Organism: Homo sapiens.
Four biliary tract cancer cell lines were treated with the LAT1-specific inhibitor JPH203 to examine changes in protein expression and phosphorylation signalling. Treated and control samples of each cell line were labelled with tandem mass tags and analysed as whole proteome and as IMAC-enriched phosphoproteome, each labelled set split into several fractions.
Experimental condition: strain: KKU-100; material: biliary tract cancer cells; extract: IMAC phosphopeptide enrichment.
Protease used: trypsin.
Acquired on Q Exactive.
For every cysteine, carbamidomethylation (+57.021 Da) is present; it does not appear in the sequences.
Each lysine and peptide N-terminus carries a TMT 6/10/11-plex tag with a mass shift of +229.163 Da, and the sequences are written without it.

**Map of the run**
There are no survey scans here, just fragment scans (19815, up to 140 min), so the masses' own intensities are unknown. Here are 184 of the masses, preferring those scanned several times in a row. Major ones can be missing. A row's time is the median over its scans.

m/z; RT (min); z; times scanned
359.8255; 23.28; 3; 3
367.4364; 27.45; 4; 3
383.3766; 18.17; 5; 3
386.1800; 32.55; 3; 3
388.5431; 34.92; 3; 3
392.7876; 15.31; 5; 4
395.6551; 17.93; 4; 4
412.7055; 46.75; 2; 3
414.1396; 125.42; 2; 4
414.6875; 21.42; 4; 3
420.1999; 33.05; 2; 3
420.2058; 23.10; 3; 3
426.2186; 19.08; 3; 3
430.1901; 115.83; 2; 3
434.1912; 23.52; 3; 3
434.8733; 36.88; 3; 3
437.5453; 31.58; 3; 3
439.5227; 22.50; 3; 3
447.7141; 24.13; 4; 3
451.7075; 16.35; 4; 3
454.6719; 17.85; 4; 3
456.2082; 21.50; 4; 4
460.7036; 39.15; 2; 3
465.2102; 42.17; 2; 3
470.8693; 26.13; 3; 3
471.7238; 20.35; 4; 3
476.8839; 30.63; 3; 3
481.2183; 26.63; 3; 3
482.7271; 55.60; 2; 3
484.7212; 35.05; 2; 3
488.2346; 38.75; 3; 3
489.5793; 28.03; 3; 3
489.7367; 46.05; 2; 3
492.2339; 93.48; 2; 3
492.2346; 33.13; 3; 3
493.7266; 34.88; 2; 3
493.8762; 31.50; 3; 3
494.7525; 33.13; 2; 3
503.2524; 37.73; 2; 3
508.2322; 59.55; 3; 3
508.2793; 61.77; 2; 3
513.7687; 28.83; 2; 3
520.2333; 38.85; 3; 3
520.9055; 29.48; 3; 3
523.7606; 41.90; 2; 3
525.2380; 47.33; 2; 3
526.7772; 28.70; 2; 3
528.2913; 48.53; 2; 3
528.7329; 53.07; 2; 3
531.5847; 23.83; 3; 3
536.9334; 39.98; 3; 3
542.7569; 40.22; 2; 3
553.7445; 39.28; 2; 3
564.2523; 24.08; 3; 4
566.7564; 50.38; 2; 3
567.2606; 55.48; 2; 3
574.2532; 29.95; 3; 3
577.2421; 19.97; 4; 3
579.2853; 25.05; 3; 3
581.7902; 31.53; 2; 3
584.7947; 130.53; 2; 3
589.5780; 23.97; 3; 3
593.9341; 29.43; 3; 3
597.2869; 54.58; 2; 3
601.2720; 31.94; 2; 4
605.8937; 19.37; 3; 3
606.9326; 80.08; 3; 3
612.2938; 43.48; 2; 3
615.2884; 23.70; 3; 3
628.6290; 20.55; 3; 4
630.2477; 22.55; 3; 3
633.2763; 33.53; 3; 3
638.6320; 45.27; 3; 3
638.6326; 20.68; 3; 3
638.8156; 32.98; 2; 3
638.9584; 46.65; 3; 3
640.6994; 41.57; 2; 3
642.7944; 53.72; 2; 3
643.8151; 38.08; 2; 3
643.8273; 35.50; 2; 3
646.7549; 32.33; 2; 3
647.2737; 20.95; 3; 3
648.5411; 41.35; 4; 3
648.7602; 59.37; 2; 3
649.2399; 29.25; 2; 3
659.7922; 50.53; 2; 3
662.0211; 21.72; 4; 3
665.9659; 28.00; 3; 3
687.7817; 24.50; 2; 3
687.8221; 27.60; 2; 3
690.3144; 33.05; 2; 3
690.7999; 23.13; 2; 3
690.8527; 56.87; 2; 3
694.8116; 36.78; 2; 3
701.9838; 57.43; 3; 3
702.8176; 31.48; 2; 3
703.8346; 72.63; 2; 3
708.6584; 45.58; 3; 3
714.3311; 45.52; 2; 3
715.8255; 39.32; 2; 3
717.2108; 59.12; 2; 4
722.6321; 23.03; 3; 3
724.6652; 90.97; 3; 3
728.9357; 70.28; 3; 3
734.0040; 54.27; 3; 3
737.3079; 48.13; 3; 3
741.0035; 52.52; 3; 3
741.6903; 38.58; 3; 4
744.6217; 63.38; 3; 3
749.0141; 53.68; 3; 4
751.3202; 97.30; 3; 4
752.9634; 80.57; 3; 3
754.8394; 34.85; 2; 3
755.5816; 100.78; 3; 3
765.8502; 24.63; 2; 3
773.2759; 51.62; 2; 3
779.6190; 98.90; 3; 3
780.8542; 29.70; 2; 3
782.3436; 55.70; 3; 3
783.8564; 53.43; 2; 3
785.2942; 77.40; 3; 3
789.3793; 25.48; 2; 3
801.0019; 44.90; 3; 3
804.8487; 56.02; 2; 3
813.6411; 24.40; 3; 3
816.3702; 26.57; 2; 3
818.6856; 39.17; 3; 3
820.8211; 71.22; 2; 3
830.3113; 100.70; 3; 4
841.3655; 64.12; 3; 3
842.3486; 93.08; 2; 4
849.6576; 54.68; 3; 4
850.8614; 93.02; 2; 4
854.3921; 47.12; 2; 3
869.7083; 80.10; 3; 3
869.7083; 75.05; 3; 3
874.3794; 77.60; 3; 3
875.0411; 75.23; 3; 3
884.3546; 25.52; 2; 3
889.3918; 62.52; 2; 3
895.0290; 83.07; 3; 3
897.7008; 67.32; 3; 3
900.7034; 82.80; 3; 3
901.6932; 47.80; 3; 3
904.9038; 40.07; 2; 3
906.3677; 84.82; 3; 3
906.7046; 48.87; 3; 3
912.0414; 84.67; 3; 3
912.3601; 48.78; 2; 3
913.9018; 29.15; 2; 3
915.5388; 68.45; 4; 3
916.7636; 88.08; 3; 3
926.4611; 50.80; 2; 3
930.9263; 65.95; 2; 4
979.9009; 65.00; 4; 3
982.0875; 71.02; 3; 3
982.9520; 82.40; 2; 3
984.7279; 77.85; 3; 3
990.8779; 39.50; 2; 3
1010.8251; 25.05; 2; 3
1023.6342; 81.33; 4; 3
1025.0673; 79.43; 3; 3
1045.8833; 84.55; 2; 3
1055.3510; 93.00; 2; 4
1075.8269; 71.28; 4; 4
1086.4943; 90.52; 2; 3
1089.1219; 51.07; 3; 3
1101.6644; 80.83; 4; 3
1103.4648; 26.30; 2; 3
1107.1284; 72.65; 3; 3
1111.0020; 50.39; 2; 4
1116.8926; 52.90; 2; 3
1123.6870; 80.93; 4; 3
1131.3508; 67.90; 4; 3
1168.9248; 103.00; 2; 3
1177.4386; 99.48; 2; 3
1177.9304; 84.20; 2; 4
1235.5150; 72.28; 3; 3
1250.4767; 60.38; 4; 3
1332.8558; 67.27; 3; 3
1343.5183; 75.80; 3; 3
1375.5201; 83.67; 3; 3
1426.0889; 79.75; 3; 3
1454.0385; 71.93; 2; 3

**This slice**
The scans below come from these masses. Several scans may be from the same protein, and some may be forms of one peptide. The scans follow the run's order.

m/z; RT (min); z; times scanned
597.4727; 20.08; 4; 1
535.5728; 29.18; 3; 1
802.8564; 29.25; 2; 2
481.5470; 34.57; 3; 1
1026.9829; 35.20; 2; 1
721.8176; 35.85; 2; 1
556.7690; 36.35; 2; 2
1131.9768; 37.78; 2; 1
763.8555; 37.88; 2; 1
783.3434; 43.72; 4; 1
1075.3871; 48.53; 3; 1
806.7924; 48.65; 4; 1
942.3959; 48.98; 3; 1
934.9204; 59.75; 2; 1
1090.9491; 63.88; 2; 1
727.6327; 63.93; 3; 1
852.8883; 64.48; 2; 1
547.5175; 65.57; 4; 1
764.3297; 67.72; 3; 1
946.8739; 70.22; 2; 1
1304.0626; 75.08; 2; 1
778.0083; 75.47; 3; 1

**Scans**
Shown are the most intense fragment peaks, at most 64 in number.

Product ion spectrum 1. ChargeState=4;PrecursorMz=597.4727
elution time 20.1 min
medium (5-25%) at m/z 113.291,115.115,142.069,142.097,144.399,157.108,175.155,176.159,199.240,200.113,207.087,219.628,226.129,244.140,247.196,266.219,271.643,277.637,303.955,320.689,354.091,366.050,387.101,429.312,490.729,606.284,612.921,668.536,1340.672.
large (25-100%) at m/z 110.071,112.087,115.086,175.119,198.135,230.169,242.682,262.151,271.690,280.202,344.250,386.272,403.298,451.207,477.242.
Ions assigned: -
Rank 1: unidentified

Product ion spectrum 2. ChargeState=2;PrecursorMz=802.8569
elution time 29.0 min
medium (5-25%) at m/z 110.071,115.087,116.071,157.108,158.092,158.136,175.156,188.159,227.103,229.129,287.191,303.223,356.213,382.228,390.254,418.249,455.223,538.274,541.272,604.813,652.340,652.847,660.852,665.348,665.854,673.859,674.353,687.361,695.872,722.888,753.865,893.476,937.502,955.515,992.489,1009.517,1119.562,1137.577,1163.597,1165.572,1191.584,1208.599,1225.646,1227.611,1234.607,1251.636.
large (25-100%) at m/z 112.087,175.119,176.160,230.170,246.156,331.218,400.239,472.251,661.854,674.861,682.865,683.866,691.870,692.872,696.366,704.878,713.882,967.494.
Ions assigned:
175.119 y1+
246.156 y2+
472.251 y4+
331.218 b1+
157.108 y1-H2O+
158.092 y1-NH3+
229.129 y2-NH3+
455.223 y4-NH3+
541.272 y5-H3PO4+
1009.517 y10-H3PO4+
400.239 b2-H3PO4+
303.223 a1+
753.865 p-H3PO4++
112.087 immonium R-NH3
230.170 intact tag
Rank 1: TS[+79.9663]PGGRTS[+79.9663]PEAR
Estimated probability: 0.70
Competing matches: TSPGGRT[+79.9663]S[+79.9663]PEAR [0.25]
Same sequence; the site is what is uncertain.
From: Protein bicaudal D homolog 2 (BICD2, Q8TD16)

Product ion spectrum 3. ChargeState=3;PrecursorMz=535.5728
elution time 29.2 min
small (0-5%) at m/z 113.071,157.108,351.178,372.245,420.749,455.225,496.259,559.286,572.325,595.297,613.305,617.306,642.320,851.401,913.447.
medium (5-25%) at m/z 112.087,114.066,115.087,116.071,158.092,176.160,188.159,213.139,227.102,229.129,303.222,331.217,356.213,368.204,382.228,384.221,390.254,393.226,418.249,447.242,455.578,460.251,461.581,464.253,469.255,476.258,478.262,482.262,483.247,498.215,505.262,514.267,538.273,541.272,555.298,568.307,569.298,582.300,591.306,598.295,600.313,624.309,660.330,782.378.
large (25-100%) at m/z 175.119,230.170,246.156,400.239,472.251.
Ions assigned:
175.119 y1+
246.156 y2+
472.251 y4+
331.217 b1+
498.215 b2+
157.108 y1-H2O+
158.092 y1-NH3+
229.129 y2-NH3+
455.225 y4-NH3+
541.272 y5-H3PO4+
642.320 y6-H3PO4+
505.262 y10-H3PO4++
400.239 b2-H3PO4+
384.221 b6-H3PO4++
303.222 a1+
227.102 PE internal
368.204 PGGR internal
469.255 PGGRT internal
112.087 immonium R-NH3
230.170 intact tag
Rank 1: TS[+79.9663]PGGRTS[+79.9663]PEAR
Estimated probability: 0.80
Competing matches: TS[+79.9663]PGGRT[+79.9663]SPEAR [0.15]
Same sequence; the site is what is uncertain.
From: Protein bicaudal D homolog 2 (BICD2, Q8TD16)

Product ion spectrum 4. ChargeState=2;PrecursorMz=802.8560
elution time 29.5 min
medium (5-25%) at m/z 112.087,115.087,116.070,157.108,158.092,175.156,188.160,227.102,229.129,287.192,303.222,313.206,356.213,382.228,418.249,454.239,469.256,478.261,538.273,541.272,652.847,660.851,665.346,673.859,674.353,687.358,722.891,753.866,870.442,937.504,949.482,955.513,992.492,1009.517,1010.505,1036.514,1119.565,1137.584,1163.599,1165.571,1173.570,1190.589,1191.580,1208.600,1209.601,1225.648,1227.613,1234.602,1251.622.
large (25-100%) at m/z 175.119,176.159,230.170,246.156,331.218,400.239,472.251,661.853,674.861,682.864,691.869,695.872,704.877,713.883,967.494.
Ions assigned:
175.119 y1+
246.156 y2+
472.251 y4+
331.218 b1+
157.108 y1-H2O+
158.092 y1-NH3+
229.129 y2-NH3+
454.239 y4-H2O+
541.272 y5-H3PO4+
1009.517 y10-H3PO4+
400.239 b2-H3PO4+
303.222 a1+
753.866 p-H3PO4++
469.256 PGGRT internal
112.087 immonium R-NH3
230.170 intact tag
Rank 1: TS[+79.9663]PGGRTS[+79.9663]PEAR
Estimated probability: 0.75
Competing matches: TSPGGRT[+79.9663]S[+79.9663]PEAR [0.20]
Same sequence; the site is what is uncertain.
From: Protein bicaudal D homolog 2 (BICD2, Q8TD16)

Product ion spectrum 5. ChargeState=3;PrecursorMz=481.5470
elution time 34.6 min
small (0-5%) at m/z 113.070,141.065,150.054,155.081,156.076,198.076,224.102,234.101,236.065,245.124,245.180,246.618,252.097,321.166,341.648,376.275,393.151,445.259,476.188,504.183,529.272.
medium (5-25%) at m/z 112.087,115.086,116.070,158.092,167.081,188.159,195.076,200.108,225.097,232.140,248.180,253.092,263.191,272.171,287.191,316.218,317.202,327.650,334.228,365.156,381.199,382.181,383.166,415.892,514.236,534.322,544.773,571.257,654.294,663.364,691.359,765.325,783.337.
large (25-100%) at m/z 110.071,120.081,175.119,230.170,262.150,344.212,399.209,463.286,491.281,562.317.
Ions assigned:
175.119 y1+
262.150 y2+
399.209 y3+
200.108 y3++
514.236 y4+
571.257 y5+
287.191 b1+
344.212 b2+
491.281 b3+
562.317 b4+
691.359 b5+
158.092 y1-NH3+
245.124 y2-NH3+
381.199 y3-H2O+
382.181 y3-NH3+
654.294 y6-H3PO4+
327.650 y6-H3PO4++
783.337 y7-H3PO4+
316.218 a2+
463.286 a3+
534.322 a4+
663.364 a5+
225.097 HS internal
253.092 DH internal
110.071 immonium H
112.087 immonium R-NH3
120.081 immonium F
230.170 intact tag
Rank 1: GGFAET[+79.9663]GDHSR
Estimated probability: 0.99
From: G patch domain-containing protein 2 (GPATCH2, Q9NW75)

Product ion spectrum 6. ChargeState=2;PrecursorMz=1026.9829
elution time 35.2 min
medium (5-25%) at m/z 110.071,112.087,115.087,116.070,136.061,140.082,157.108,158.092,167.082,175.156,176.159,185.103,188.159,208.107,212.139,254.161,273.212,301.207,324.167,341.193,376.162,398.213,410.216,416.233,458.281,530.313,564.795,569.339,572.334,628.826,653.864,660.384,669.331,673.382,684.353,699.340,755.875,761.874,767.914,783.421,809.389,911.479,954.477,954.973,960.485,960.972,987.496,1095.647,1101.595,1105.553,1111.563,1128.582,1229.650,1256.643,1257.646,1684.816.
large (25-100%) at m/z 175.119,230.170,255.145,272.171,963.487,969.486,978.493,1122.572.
Ions assigned:
175.119 y1+
272.171 y2+
301.207 b1+
416.233 b2+
572.334 b3+
1128.582 b8+
564.795 b8++
1256.643 b9+
628.826 b9++
157.108 y1-H2O+
158.092 y1-NH3+
254.161 y2-H2O+
255.145 y2-NH3+
341.193 y3-H3PO4+
699.340 y7-H3PO4+
684.353 b4-NH3+
783.421 b5-NH3+
911.479 b6-NH3+
1111.563 b8-NH3+
755.875 b12-NH3++
273.212 a1+
112.087 immonium R-NH3
230.170 intact tag
1257.646 b9+ M+1
Rank 1: ADREVQAEQPSSSS[+79.9663]PR
Estimated probability: 0.90
From: RNA-binding motif protein, X-linked 2 (RBMX2, Q9Y388)

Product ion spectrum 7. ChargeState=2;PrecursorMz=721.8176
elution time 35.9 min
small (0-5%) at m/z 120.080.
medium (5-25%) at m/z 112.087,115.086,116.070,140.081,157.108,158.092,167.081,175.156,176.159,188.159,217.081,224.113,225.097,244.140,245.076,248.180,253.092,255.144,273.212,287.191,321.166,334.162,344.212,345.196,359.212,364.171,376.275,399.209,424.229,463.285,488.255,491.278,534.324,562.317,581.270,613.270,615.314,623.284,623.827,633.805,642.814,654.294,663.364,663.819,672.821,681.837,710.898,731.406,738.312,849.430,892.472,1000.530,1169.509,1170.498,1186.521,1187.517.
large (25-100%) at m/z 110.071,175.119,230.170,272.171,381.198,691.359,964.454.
Same neutral mass as scan 5, at another charge. A modification may sit on another residue here, which would move the fragments between the two sites. Recurring here: that scan's b1+, b2+, b3+, b4+, b5+ and y1+.
Ions assigned:
175.119 y1+
287.191 b1+
344.212 b2+
491.278 b3+
562.317 b4+
691.359 b5+
849.430 b7+
964.454 b8+
157.108 y1-H2O+
158.092 y1-NH3+
244.140 y2-H3PO4+
381.198 y3-H3PO4+
654.294 y6-H3PO4+
463.285 a3+
534.324 a4+
663.364 a5+
672.821 p-H3PO4++
225.097 DH-CO internal
253.092 DH internal
110.071 immonium H
112.087 immonium R-NH3
120.080 immonium F
230.170 intact tag
Rank 1: GGFAETGDHS[+79.9663]R
Estimated probability: 0.99
From: G patch domain-containing protein 2 (GPATCH2, Q9NW75)

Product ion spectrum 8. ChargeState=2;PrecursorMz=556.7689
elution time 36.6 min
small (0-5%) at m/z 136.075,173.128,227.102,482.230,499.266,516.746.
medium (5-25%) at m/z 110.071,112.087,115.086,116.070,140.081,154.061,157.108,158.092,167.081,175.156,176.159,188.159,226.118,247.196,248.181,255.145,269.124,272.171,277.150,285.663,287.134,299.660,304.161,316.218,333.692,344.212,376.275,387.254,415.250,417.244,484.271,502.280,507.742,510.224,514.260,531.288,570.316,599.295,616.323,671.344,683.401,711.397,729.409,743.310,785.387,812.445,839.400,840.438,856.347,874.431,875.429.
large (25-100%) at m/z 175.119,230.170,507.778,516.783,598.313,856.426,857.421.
Ions assigned:
175.119 y1+
304.161 y2+
417.244 y3+
531.288 y4+
344.212 b1+
415.250 b2+
157.108 y1-H2O+
158.092 y1-NH3+
287.134 y2-NH3+
514.260 y4-NH3+
671.344 y6-H3PO4+
484.271 b3-H3PO4+
598.313 b4-H3PO4+
711.397 b5-H3PO4+
840.438 b6-H3PO4+
316.218 a1+
387.254 a2+
507.778 p-H3PO4++
112.087 immonium R-NH3
230.170 intact tag
Rank 1: NAS[+79.9663]NLER
Estimated probability: 0.99
From: Leucine zipper protein 1 (LUZP1, Q86V48)

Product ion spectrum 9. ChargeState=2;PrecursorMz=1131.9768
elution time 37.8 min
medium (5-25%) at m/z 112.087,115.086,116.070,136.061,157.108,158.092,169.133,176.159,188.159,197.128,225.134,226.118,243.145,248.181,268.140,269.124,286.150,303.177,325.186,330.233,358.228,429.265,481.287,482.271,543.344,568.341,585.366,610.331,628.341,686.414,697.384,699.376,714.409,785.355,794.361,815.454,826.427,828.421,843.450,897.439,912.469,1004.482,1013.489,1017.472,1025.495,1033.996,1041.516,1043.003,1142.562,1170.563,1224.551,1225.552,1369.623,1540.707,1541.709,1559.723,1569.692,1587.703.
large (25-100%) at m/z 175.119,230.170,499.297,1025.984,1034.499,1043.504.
Ions assigned:
175.119 y1+
303.177 y2+
499.297 y4+
628.341 y5+
699.376 y6+
828.421 y7+
358.228 b1+
429.265 b2+
585.366 b3+
714.409 b4+
843.450 b5+
157.108 y1-H2O+
158.092 y1-NH3+
286.150 y2-NH3+
481.287 y4-H2O+
482.271 y4-NH3+
610.331 y5-H2O+
897.439 y8-H3PO4+
568.341 b3-NH3+
697.384 b4-NH3+
826.427 b5-NH3+
912.469 b6-H3PO4+
1041.516 b7-H3PO4+
1170.563 b8-H3PO4+
330.233 a1+
686.414 a4+
815.454 a5+
325.186 PVQ internal
112.087 immonium R-NH3
230.170 intact tag
Rank 1: QAREES[+79.9663]EES[+79.9663]EAEPVQR
Estimated probability: 0.99
From: HIRA-interacting protein 3 (HIRIP3, Q9BW71)

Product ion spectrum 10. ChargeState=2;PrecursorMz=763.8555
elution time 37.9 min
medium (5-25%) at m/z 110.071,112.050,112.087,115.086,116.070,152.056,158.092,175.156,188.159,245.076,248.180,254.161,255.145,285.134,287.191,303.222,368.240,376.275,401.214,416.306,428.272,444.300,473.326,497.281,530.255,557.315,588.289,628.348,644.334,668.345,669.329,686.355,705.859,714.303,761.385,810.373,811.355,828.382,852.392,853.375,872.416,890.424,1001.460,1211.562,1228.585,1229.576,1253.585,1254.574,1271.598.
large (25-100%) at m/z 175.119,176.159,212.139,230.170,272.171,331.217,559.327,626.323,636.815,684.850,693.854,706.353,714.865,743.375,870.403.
Ions assigned:
175.119 y1+
272.171 y2+
428.272 y3+
557.315 y4+
686.355 y5+
331.217 b1+
444.300 b2+
559.327 b3+
158.092 y1-NH3+
254.161 y2-H2O+
255.145 y2-NH3+
668.345 y5-H2O+
669.329 y5-NH3+
870.403 y7-H3PO4+
628.348 b4-H3PO4+
743.375 b5-H3PO4+
872.416 b6-H3PO4+
1001.460 b7-H3PO4+
303.222 a1+
416.306 a2+
714.865 p-H3PO4++
112.087 immonium R-NH3
230.170 intact tag
Rank 1: TLDS[+79.9663]DEERPR
Estimated probability: 0.99
From: HIRA-interacting protein 3 (HIRIP3, Q9BW71)

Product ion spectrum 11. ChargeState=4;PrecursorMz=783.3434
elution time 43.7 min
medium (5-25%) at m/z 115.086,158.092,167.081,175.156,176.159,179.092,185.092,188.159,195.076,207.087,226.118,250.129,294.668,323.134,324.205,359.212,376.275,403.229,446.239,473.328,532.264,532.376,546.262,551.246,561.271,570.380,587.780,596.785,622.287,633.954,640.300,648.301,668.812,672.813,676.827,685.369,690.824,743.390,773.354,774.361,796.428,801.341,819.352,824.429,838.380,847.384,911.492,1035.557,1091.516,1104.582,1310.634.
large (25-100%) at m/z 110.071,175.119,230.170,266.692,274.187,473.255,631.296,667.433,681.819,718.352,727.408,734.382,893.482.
Ions assigned:
175.119 y1+
274.187 y2+
403.229 y3+
727.408 y6+
294.668 b3++
1091.516 b8+
546.262 b8++
596.785 b9++
640.300 b10++
690.824 b11++
847.384 b14++
158.092 y1-NH3+
796.428 y7-H3PO4+
893.482 y8-H3PO4+
1035.557 y10-H3PO4+
587.780 b9-H2O++
631.296 b10-H2O++
681.819 b11-H2O++
838.380 b14-H2O++
167.081 PS-H2O internal
185.092 PS internal
226.118 PQ internal
110.071 immonium H
230.170 intact tag
Rank 1: SRDESASETSTPSEHS[+79.9663]AAPS[+79.9663]PQVEVR
Estimated probability: 0.40
Competing matches: SRDESASETST[+79.9663]PSEHSAAPS[+79.9663]PQVEVR [0.25]; SRDESASETSTPS[+79.9663]EHSAAPS[+79.9663]PQVEVR [0.10]; SRDESASETS[+79.9663]TPSEHSAAPS[+79.9663]PQVEVR [0.10]
Same sequence; the site is what is uncertain.
From: Unconventional myosin-XVIIIa (MYO18A, Q92614)

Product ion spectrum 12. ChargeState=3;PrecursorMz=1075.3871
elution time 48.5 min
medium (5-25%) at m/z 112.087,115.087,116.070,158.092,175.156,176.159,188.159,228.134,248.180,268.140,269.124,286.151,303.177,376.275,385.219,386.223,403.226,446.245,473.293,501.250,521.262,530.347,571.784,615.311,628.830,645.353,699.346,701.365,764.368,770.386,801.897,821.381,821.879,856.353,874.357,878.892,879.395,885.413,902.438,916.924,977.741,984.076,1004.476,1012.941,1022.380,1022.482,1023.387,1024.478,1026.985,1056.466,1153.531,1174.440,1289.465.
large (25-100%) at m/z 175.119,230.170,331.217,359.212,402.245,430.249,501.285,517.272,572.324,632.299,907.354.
Ions assigned:
175.119 y1+
303.177 y2+
402.245 y3+
517.272 y4+
632.299 y5+
907.354 y7+
1022.380 y8+
359.212 b1+
430.249 b2+
501.285 b3+
572.324 b4+
701.365 b5+
158.092 y1-NH3+
286.151 y2-NH3+
385.219 y3-NH3+
770.386 b6-H3PO4+
885.413 b7-H3PO4+
521.262 b8-H3PO4++
699.346 b11-H3PO4++
821.381 b13-H3PO4++
878.892 b14-H3PO4++
331.217 a1+
473.293 a3+
228.134 LN internal
112.087 immonium R-NH3
230.170 intact tag
821.879 b13-H3PO4++ M+1
879.395 b14-H3PO4++ M+1
1023.387 y8+ M+1
Rank 1: EAAAES[+79.9663]DRELNEDDS[+79.9663]T[+79.9663]DCDDDVQR
Estimated probability: 0.98
From: E3 ubiquitin-protein ligase RNF139 (RNF139, Q8WU17)

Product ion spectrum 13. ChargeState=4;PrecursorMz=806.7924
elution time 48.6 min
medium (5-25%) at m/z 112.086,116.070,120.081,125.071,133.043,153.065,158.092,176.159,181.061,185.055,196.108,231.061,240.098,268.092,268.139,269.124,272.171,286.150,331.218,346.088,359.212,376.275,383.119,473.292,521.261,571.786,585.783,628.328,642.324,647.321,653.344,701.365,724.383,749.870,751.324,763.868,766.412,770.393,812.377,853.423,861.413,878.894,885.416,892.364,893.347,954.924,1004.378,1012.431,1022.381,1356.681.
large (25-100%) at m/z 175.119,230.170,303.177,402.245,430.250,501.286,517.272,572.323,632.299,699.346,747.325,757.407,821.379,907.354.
Same neutral mass as scan 12, at another charge and at about the same time. The peaks in common include that scan's b5+, y1+, y2+, y3+, y4+, y5+, y7+ and y8+.
Ions assigned:
175.119 y1+
303.177 y2+
402.245 y3+
517.272 y4+
632.299 y5+
747.325 y6+
907.354 y7+
1022.381 y8+
359.212 b1+
430.250 b2+
501.286 b3+
572.323 b4+
701.365 b5+
158.092 y1-NH3+
286.150 y2-NH3+
1004.378 y8-H2O+
770.393 b6-H3PO4+
885.416 b7-H3PO4+
521.261 b8-H3PO4++
585.783 b9-H3PO4++
642.324 b10-H3PO4++
699.346 b11-H3PO4++
763.868 b12-H3PO4++
821.379 b13-H3PO4++
878.894 b14-H3PO4++
331.218 a1+
473.292 a3+
231.061 DD internal
346.088 DDD internal
112.086 immonium R-NH3
133.043 immonium C(cam)
230.170 intact tag
Rank 1: EAAAES[+79.9663]DRELNEDDS[+79.9663]T[+79.9663]DCDDDVQR
Estimated probability: 0.98
From: E3 ubiquitin-protein ligase RNF139 (RNF139, Q8WU17)

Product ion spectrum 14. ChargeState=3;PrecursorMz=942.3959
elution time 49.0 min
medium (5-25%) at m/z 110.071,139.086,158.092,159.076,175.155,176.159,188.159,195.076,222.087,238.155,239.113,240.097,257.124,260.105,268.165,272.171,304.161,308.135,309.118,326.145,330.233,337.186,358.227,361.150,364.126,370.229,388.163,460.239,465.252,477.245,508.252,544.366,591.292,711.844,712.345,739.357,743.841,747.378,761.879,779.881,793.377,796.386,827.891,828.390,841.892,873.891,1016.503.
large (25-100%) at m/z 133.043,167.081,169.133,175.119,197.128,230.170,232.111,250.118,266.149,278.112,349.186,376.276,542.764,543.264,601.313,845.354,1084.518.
Ions assigned:
460.239 y5+
358.227 b1+
601.313 b4+
508.252 b7++
1084.518 b8-H3PO4+
542.764 b8-H3PO4++
591.292 b9-H3PO4++
743.841 b12-H3PO4++
793.377 b13-H3PO4++
330.233 a1+
133.043 immonium C(cam)
230.170 intact tag
543.264 b8-H3PO4++ M+1
Rank 1: QGADREES[+79.9663]PM[+15.9949]TGVCVQQS[+79.9663]PVASS
Estimated probability: 0.90
From: Dual specificity tyrosine-phosphorylation-regulated kinase 1A (DYRK1A, Q13627)

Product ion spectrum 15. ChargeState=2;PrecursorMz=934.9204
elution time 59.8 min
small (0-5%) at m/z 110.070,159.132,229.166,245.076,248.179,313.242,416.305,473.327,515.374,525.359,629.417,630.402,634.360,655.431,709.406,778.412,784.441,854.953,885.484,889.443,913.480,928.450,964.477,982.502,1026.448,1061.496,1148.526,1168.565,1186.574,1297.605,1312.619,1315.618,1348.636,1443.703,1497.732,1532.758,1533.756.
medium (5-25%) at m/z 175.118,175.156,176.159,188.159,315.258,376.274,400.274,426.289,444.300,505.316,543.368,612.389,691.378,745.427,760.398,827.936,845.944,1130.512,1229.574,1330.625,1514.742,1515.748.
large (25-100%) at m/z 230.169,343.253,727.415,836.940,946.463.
Ions assigned:
376.274 y1+
505.316 y2+
634.360 y3+
691.378 y4+
343.253 b1+
444.300 b2+
543.368 b3+
760.398 y5-H3PO4+
889.443 y6-H3PO4+
946.463 y7-H3PO4+
1061.496 y8-H3PO4+
426.289 b2-H2O+
525.359 b3-H2O+
612.389 b4-H3PO4+
727.415 b5-H3PO4+
784.441 b6-H3PO4+
913.480 b7-H3PO4+
315.258 a1+
416.305 a2+
515.374 a3+
230.169 intact tag
Rank 1: LTVS[+79.9663]DGES[+79.9663]GEEK
Estimated probability: 0.98
From: Transcriptional regulator ATRX (ATRX, P46100)

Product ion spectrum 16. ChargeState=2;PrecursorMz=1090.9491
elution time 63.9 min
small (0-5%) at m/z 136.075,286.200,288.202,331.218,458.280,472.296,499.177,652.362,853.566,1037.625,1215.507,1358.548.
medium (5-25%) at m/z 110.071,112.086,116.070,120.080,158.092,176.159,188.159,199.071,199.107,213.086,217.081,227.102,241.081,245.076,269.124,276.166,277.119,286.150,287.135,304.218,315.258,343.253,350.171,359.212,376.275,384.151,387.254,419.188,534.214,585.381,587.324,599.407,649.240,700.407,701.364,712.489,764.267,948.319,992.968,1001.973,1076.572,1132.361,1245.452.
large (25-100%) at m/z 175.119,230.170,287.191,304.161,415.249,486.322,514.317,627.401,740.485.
Ions assigned:
175.119 y1+
304.161 y2+
419.188 y3+
534.214 y4+
649.240 y5+
764.267 y6+
287.191 b1+
415.249 b2+
514.317 b3+
627.401 b4+
740.485 b5+
853.566 b6+
158.092 y1-NH3+
286.150 y2-H2O+
287.135 y2-NH3+
948.319 y8-H3PO4+
1037.625 b8-H3PO4+
387.254 a2+
486.322 a3+
599.407 a4+
712.489 a5+
217.081 DE-CO internal
245.076 DE internal
112.086 immonium R-NH3
230.170 intact tag
Rank 1: GQVIIIS[+79.9663]DS[+79.9663]DDDDDER
Estimated probability: 0.99
From: Probable helicase senataxin (SETX, Q7Z333)

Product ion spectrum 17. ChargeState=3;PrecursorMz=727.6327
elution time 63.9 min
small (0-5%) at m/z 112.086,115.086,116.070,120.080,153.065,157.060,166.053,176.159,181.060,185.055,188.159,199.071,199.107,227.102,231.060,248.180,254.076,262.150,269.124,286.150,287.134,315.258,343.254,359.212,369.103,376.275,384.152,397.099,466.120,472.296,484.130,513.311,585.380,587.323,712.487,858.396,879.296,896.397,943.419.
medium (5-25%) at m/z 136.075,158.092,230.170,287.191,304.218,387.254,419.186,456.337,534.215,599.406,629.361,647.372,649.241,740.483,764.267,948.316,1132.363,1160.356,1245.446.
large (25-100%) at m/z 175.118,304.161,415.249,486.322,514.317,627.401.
The same neutral mass as scan 16, at another charge and at about the same time. Shared peaks include that scan's b4+, b5+, y1+, y2+, y3+, y4+, y5+ and y6+.
Ions assigned:
175.118 y1+
304.161 y2+
419.186 y3+
534.215 y4+
649.241 y5+
764.267 y6+
879.296 y7+
287.191 b1+
415.249 b2+
514.317 b3+
627.401 b4+
740.483 b5+
158.092 y1-NH3+
286.150 y2-H2O+
287.134 y2-NH3+
948.316 y8-H3PO4+
387.254 a2+
486.322 a3+
599.406 a4+
712.487 a5+
231.060 DD internal
112.086 immonium R-NH3
230.170 intact tag
Rank 1: GQVIIIS[+79.9663]DS[+79.9663]DDDDDER
Estimated probability: 0.99
From: Probable helicase senataxin (SETX, Q7Z333)

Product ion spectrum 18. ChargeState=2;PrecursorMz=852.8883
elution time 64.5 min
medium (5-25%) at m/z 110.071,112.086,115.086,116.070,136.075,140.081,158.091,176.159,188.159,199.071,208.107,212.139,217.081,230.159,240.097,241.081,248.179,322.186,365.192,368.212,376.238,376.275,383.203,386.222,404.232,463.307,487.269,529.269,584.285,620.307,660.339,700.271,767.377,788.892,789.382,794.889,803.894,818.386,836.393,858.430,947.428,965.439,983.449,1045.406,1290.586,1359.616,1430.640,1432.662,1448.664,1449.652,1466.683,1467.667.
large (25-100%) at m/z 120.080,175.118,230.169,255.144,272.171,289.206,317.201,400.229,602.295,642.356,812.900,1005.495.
Ions assigned:
175.118 y1+
272.171 y2+
400.229 y3+
529.269 y4+
642.356 y5+
858.430 y7+
1005.495 y8+
317.201 b1+
404.232 b2+
700.271 b4+
158.091 y1-NH3+
255.144 y2-NH3+
383.203 y3-NH3+
1290.586 y11-H3PO4+
386.222 b2-H2O+
487.269 b3-H3PO4+
602.295 b4-H3PO4+
836.393 b6-H3PO4+
965.439 b7-H3PO4+
1045.406 b7-H2O+
1432.662 b11-H3PO4+
289.206 a1+
376.238 a2+
803.894 p-H3PO4++
199.071 SE-H2O internal
217.081 SE internal
112.086 immonium R-NH3
120.080 immonium F
230.169 intact tag
Rank 1: SST[+79.9663]DFSELEQPR
Estimated probability: 0.90
Competing matches: SS[+79.9663]TDFSELEQPR [0.05]
Same sequence; the site is what is uncertain.
From: Leucine zipper protein 1 (LUZP1, Q86V48)

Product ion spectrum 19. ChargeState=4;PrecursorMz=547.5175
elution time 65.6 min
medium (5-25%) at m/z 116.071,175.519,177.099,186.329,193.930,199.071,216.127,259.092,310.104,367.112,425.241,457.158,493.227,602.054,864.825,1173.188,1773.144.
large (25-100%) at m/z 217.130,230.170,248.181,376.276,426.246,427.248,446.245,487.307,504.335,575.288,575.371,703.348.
Ions assigned:
376.276 y1+
504.335 y2+
575.371 y3+
446.245 b2+
575.288 b3+
703.348 b4+
487.307 y2-NH3+
259.092 EE internal
230.170 intact tag
Rank 1: ESEQES[+79.9663]EEEILAQK
Estimated probability: 0.90
From: HIRA-interacting protein 3 (HIRIP3, Q9BW71)

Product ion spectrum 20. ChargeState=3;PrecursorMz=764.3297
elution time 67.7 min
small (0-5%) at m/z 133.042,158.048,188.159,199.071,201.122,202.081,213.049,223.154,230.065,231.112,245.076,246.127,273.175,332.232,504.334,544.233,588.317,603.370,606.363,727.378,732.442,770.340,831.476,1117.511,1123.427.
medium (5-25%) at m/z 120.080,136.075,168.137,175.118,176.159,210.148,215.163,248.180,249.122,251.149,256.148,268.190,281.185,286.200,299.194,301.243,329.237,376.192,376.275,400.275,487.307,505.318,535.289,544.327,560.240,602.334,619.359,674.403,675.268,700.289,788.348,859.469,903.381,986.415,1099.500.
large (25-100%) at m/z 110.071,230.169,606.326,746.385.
Ions assigned:
175.118 y1+
376.192 y3+
329.237 b1+
400.275 b2+
487.307 b3+
544.327 b4+
746.385 b6+
859.469 b7+
560.240 y5-H3PO4+
675.268 y6-H3PO4+
788.348 y7-H3PO4+
903.381 y8-H3PO4+
301.243 a1+
831.476 a7+
202.081 SN internal
223.154 LH-CO internal
251.149 LH internal
110.071 immonium H
230.169 intact tag
Rank 1: VASGSDLHLT[+79.9663]DIDS[+79.9663]DSNR
Estimated probability: 0.98
From: Unconventional myosin-XVIIIa (MYO18A, Q92614)

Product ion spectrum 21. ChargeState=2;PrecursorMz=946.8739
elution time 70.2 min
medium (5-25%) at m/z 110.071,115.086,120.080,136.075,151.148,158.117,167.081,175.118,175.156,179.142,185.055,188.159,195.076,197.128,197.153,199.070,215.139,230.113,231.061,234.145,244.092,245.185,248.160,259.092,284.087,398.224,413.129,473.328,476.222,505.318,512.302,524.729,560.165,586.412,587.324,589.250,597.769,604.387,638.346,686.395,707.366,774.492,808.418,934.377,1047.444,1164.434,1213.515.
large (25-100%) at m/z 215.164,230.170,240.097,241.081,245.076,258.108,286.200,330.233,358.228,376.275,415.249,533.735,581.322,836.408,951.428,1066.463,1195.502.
Ions assigned:
245.185 y2+
358.228 b1+
415.249 b2+
512.302 b3+
398.224 b2-NH3+
581.322 b4-H3PO4+
638.346 b5-H3PO4+
934.377 b7-H3PO4+
1164.434 b9-H3PO4+
330.233 a1+
230.170 intact tag
Rank 1: QGPS[+79.9663]GS[+79.9663]EDDEQELL
Estimated probability: 0.90
From: Sodium/hydrogen exchanger 8 (SLC9A8, Q9Y2E8)

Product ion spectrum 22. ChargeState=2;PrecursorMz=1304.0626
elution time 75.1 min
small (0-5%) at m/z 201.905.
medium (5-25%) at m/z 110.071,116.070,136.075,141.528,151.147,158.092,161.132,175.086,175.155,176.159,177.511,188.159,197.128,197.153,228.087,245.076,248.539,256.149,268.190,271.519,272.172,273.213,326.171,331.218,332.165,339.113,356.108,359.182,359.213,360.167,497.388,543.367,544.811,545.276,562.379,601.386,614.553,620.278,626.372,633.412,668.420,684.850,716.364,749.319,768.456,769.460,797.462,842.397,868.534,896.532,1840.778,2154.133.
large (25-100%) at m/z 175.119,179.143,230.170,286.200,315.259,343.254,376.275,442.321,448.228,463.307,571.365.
Ions assigned: -
Rank 1: unknown

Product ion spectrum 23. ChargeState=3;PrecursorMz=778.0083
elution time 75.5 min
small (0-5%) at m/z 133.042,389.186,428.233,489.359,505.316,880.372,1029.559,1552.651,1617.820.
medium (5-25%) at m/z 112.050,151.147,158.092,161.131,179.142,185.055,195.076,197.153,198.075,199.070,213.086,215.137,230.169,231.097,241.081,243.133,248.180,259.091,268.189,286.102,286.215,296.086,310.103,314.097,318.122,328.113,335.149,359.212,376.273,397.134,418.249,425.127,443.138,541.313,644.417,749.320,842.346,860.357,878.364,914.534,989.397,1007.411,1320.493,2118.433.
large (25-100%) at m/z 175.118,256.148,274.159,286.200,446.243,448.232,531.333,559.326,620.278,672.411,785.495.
Ions assigned:
175.118 y1+
335.149 y2+
448.232 y3+
620.278 y5+
749.320 y6+
878.364 y7+
1007.411 y8+
359.212 b1+
446.243 b2+
559.326 b3+
672.411 b4+
785.495 b5+
914.534 b6+
1029.559 b7+
158.092 y1-NH3+
318.122 y2-NH3+
860.357 y7-H2O+
989.397 y8-H2O+
1320.493 y11-H3PO4+
428.233 b2-H2O+
541.313 b3-H2O+
418.249 a2+
531.333 a3+
644.417 a4+
215.137 LE-CO internal
231.097 EE-CO internal
241.081 EE-H2O internal
243.133 LE internal
259.091 EE internal
133.042 immonium C(cam)
230.169 intact tag
Rank 1: ESLLLEDS[+79.9663]EEEEGDLCR
Estimated probability: 0.99
From: E3 ubiquitin-protein ligase MARCHF7 (MARCHF7, Q9H992)

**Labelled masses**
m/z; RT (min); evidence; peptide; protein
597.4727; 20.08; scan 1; unknown; -
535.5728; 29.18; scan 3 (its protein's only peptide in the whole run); TS[+79.9663]PGGRTS[+79.9663]PEAR (site uncertain); BICD2 (rests on one peptide)
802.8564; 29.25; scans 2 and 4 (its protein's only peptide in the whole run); TS[+79.9663]PGGRTS[+79.9663]PEAR (site uncertain); BICD2 (rests on one peptide)
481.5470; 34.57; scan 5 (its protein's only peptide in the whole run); GGFAET[+79.9663]GDHSR; GPATCH2 (rests on one peptide)
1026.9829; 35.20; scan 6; ADREVQAEQPSSSS[+79.9663]PR; RBMX2
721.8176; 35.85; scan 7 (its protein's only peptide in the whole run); GGFAETGDHS[+79.9663]R; GPATCH2 (rests on one peptide)
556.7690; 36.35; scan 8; NAS[+79.9663]NLER; LUZP1
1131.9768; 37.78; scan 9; QAREES[+79.9663]EES[+79.9663]EAEPVQR; HIRIP3
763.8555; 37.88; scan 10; TLDS[+79.9663]DEERPR; HIRIP3
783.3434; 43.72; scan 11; SRDESASETSTPSEHS[+79.9663]AAPS[+79.9663]PQVEVR (site uncertain); MYO18A
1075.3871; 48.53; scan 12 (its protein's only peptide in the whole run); EAAAES[+79.9663]DRELNEDDS[+79.9663]T[+79.9663]DCDDDVQR; RNF139 (rests on one peptide)
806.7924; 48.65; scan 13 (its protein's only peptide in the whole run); EAAAES[+79.9663]DRELNEDDS[+79.9663]T[+79.9663]DCDDDVQR; RNF139 (rests on one peptide)
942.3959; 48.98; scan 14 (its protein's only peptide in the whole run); QGADREES[+79.9663]PM[+15.9949]TGVCVQQS[+79.9663]PVASS; DYRK1A (rests on one peptide)
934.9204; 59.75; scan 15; LTVS[+79.9663]DGES[+79.9663]GEEK; ATRX
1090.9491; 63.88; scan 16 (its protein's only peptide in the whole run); GQVIIIS[+79.9663]DS[+79.9663]DDDDDER; SETX (rests on one peptide)
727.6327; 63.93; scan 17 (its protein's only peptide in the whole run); GQVIIIS[+79.9663]DS[+79.9663]DDDDDER; SETX (rests on one peptide)
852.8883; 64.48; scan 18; SST[+79.9663]DFSELEQPR (site uncertain); LUZP1
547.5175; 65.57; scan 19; ESEQES[+79.9663]EEEILAQK; HIRIP3
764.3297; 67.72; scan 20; VASGSDLHLT[+79.9663]DIDS[+79.9663]DSNR; MYO18A
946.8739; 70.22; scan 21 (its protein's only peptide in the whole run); QGPS[+79.9663]GS[+79.9663]EDDEQELL; SLC9A8 (rests on one peptide)
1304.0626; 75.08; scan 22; unknown; -
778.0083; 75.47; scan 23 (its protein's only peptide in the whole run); ESLLLEDS[+79.9663]EEEEGDLCR; MARCHF7 (rests on one peptide)

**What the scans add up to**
- Scans 8 and 18: 2 peptides of Leucine zipper protein 1 (LUZP1, Q86V48). These scans cover residues 231-237 and 956-967 of its 1076 residues.
- Scans 9, 10 and 19: 3 peptides of HIRA-interacting protein 3 (HIRIP3, Q9BW71). These scans cover residues 191-206, 222-235 and 527-536 of its 556 residues.
- Scans 11 and 20: 2 peptides of Unconventional myosin-XVIIIa (MYO18A, Q92614). These scans cover residues 70-87 and 145-170 of its 2054 residues.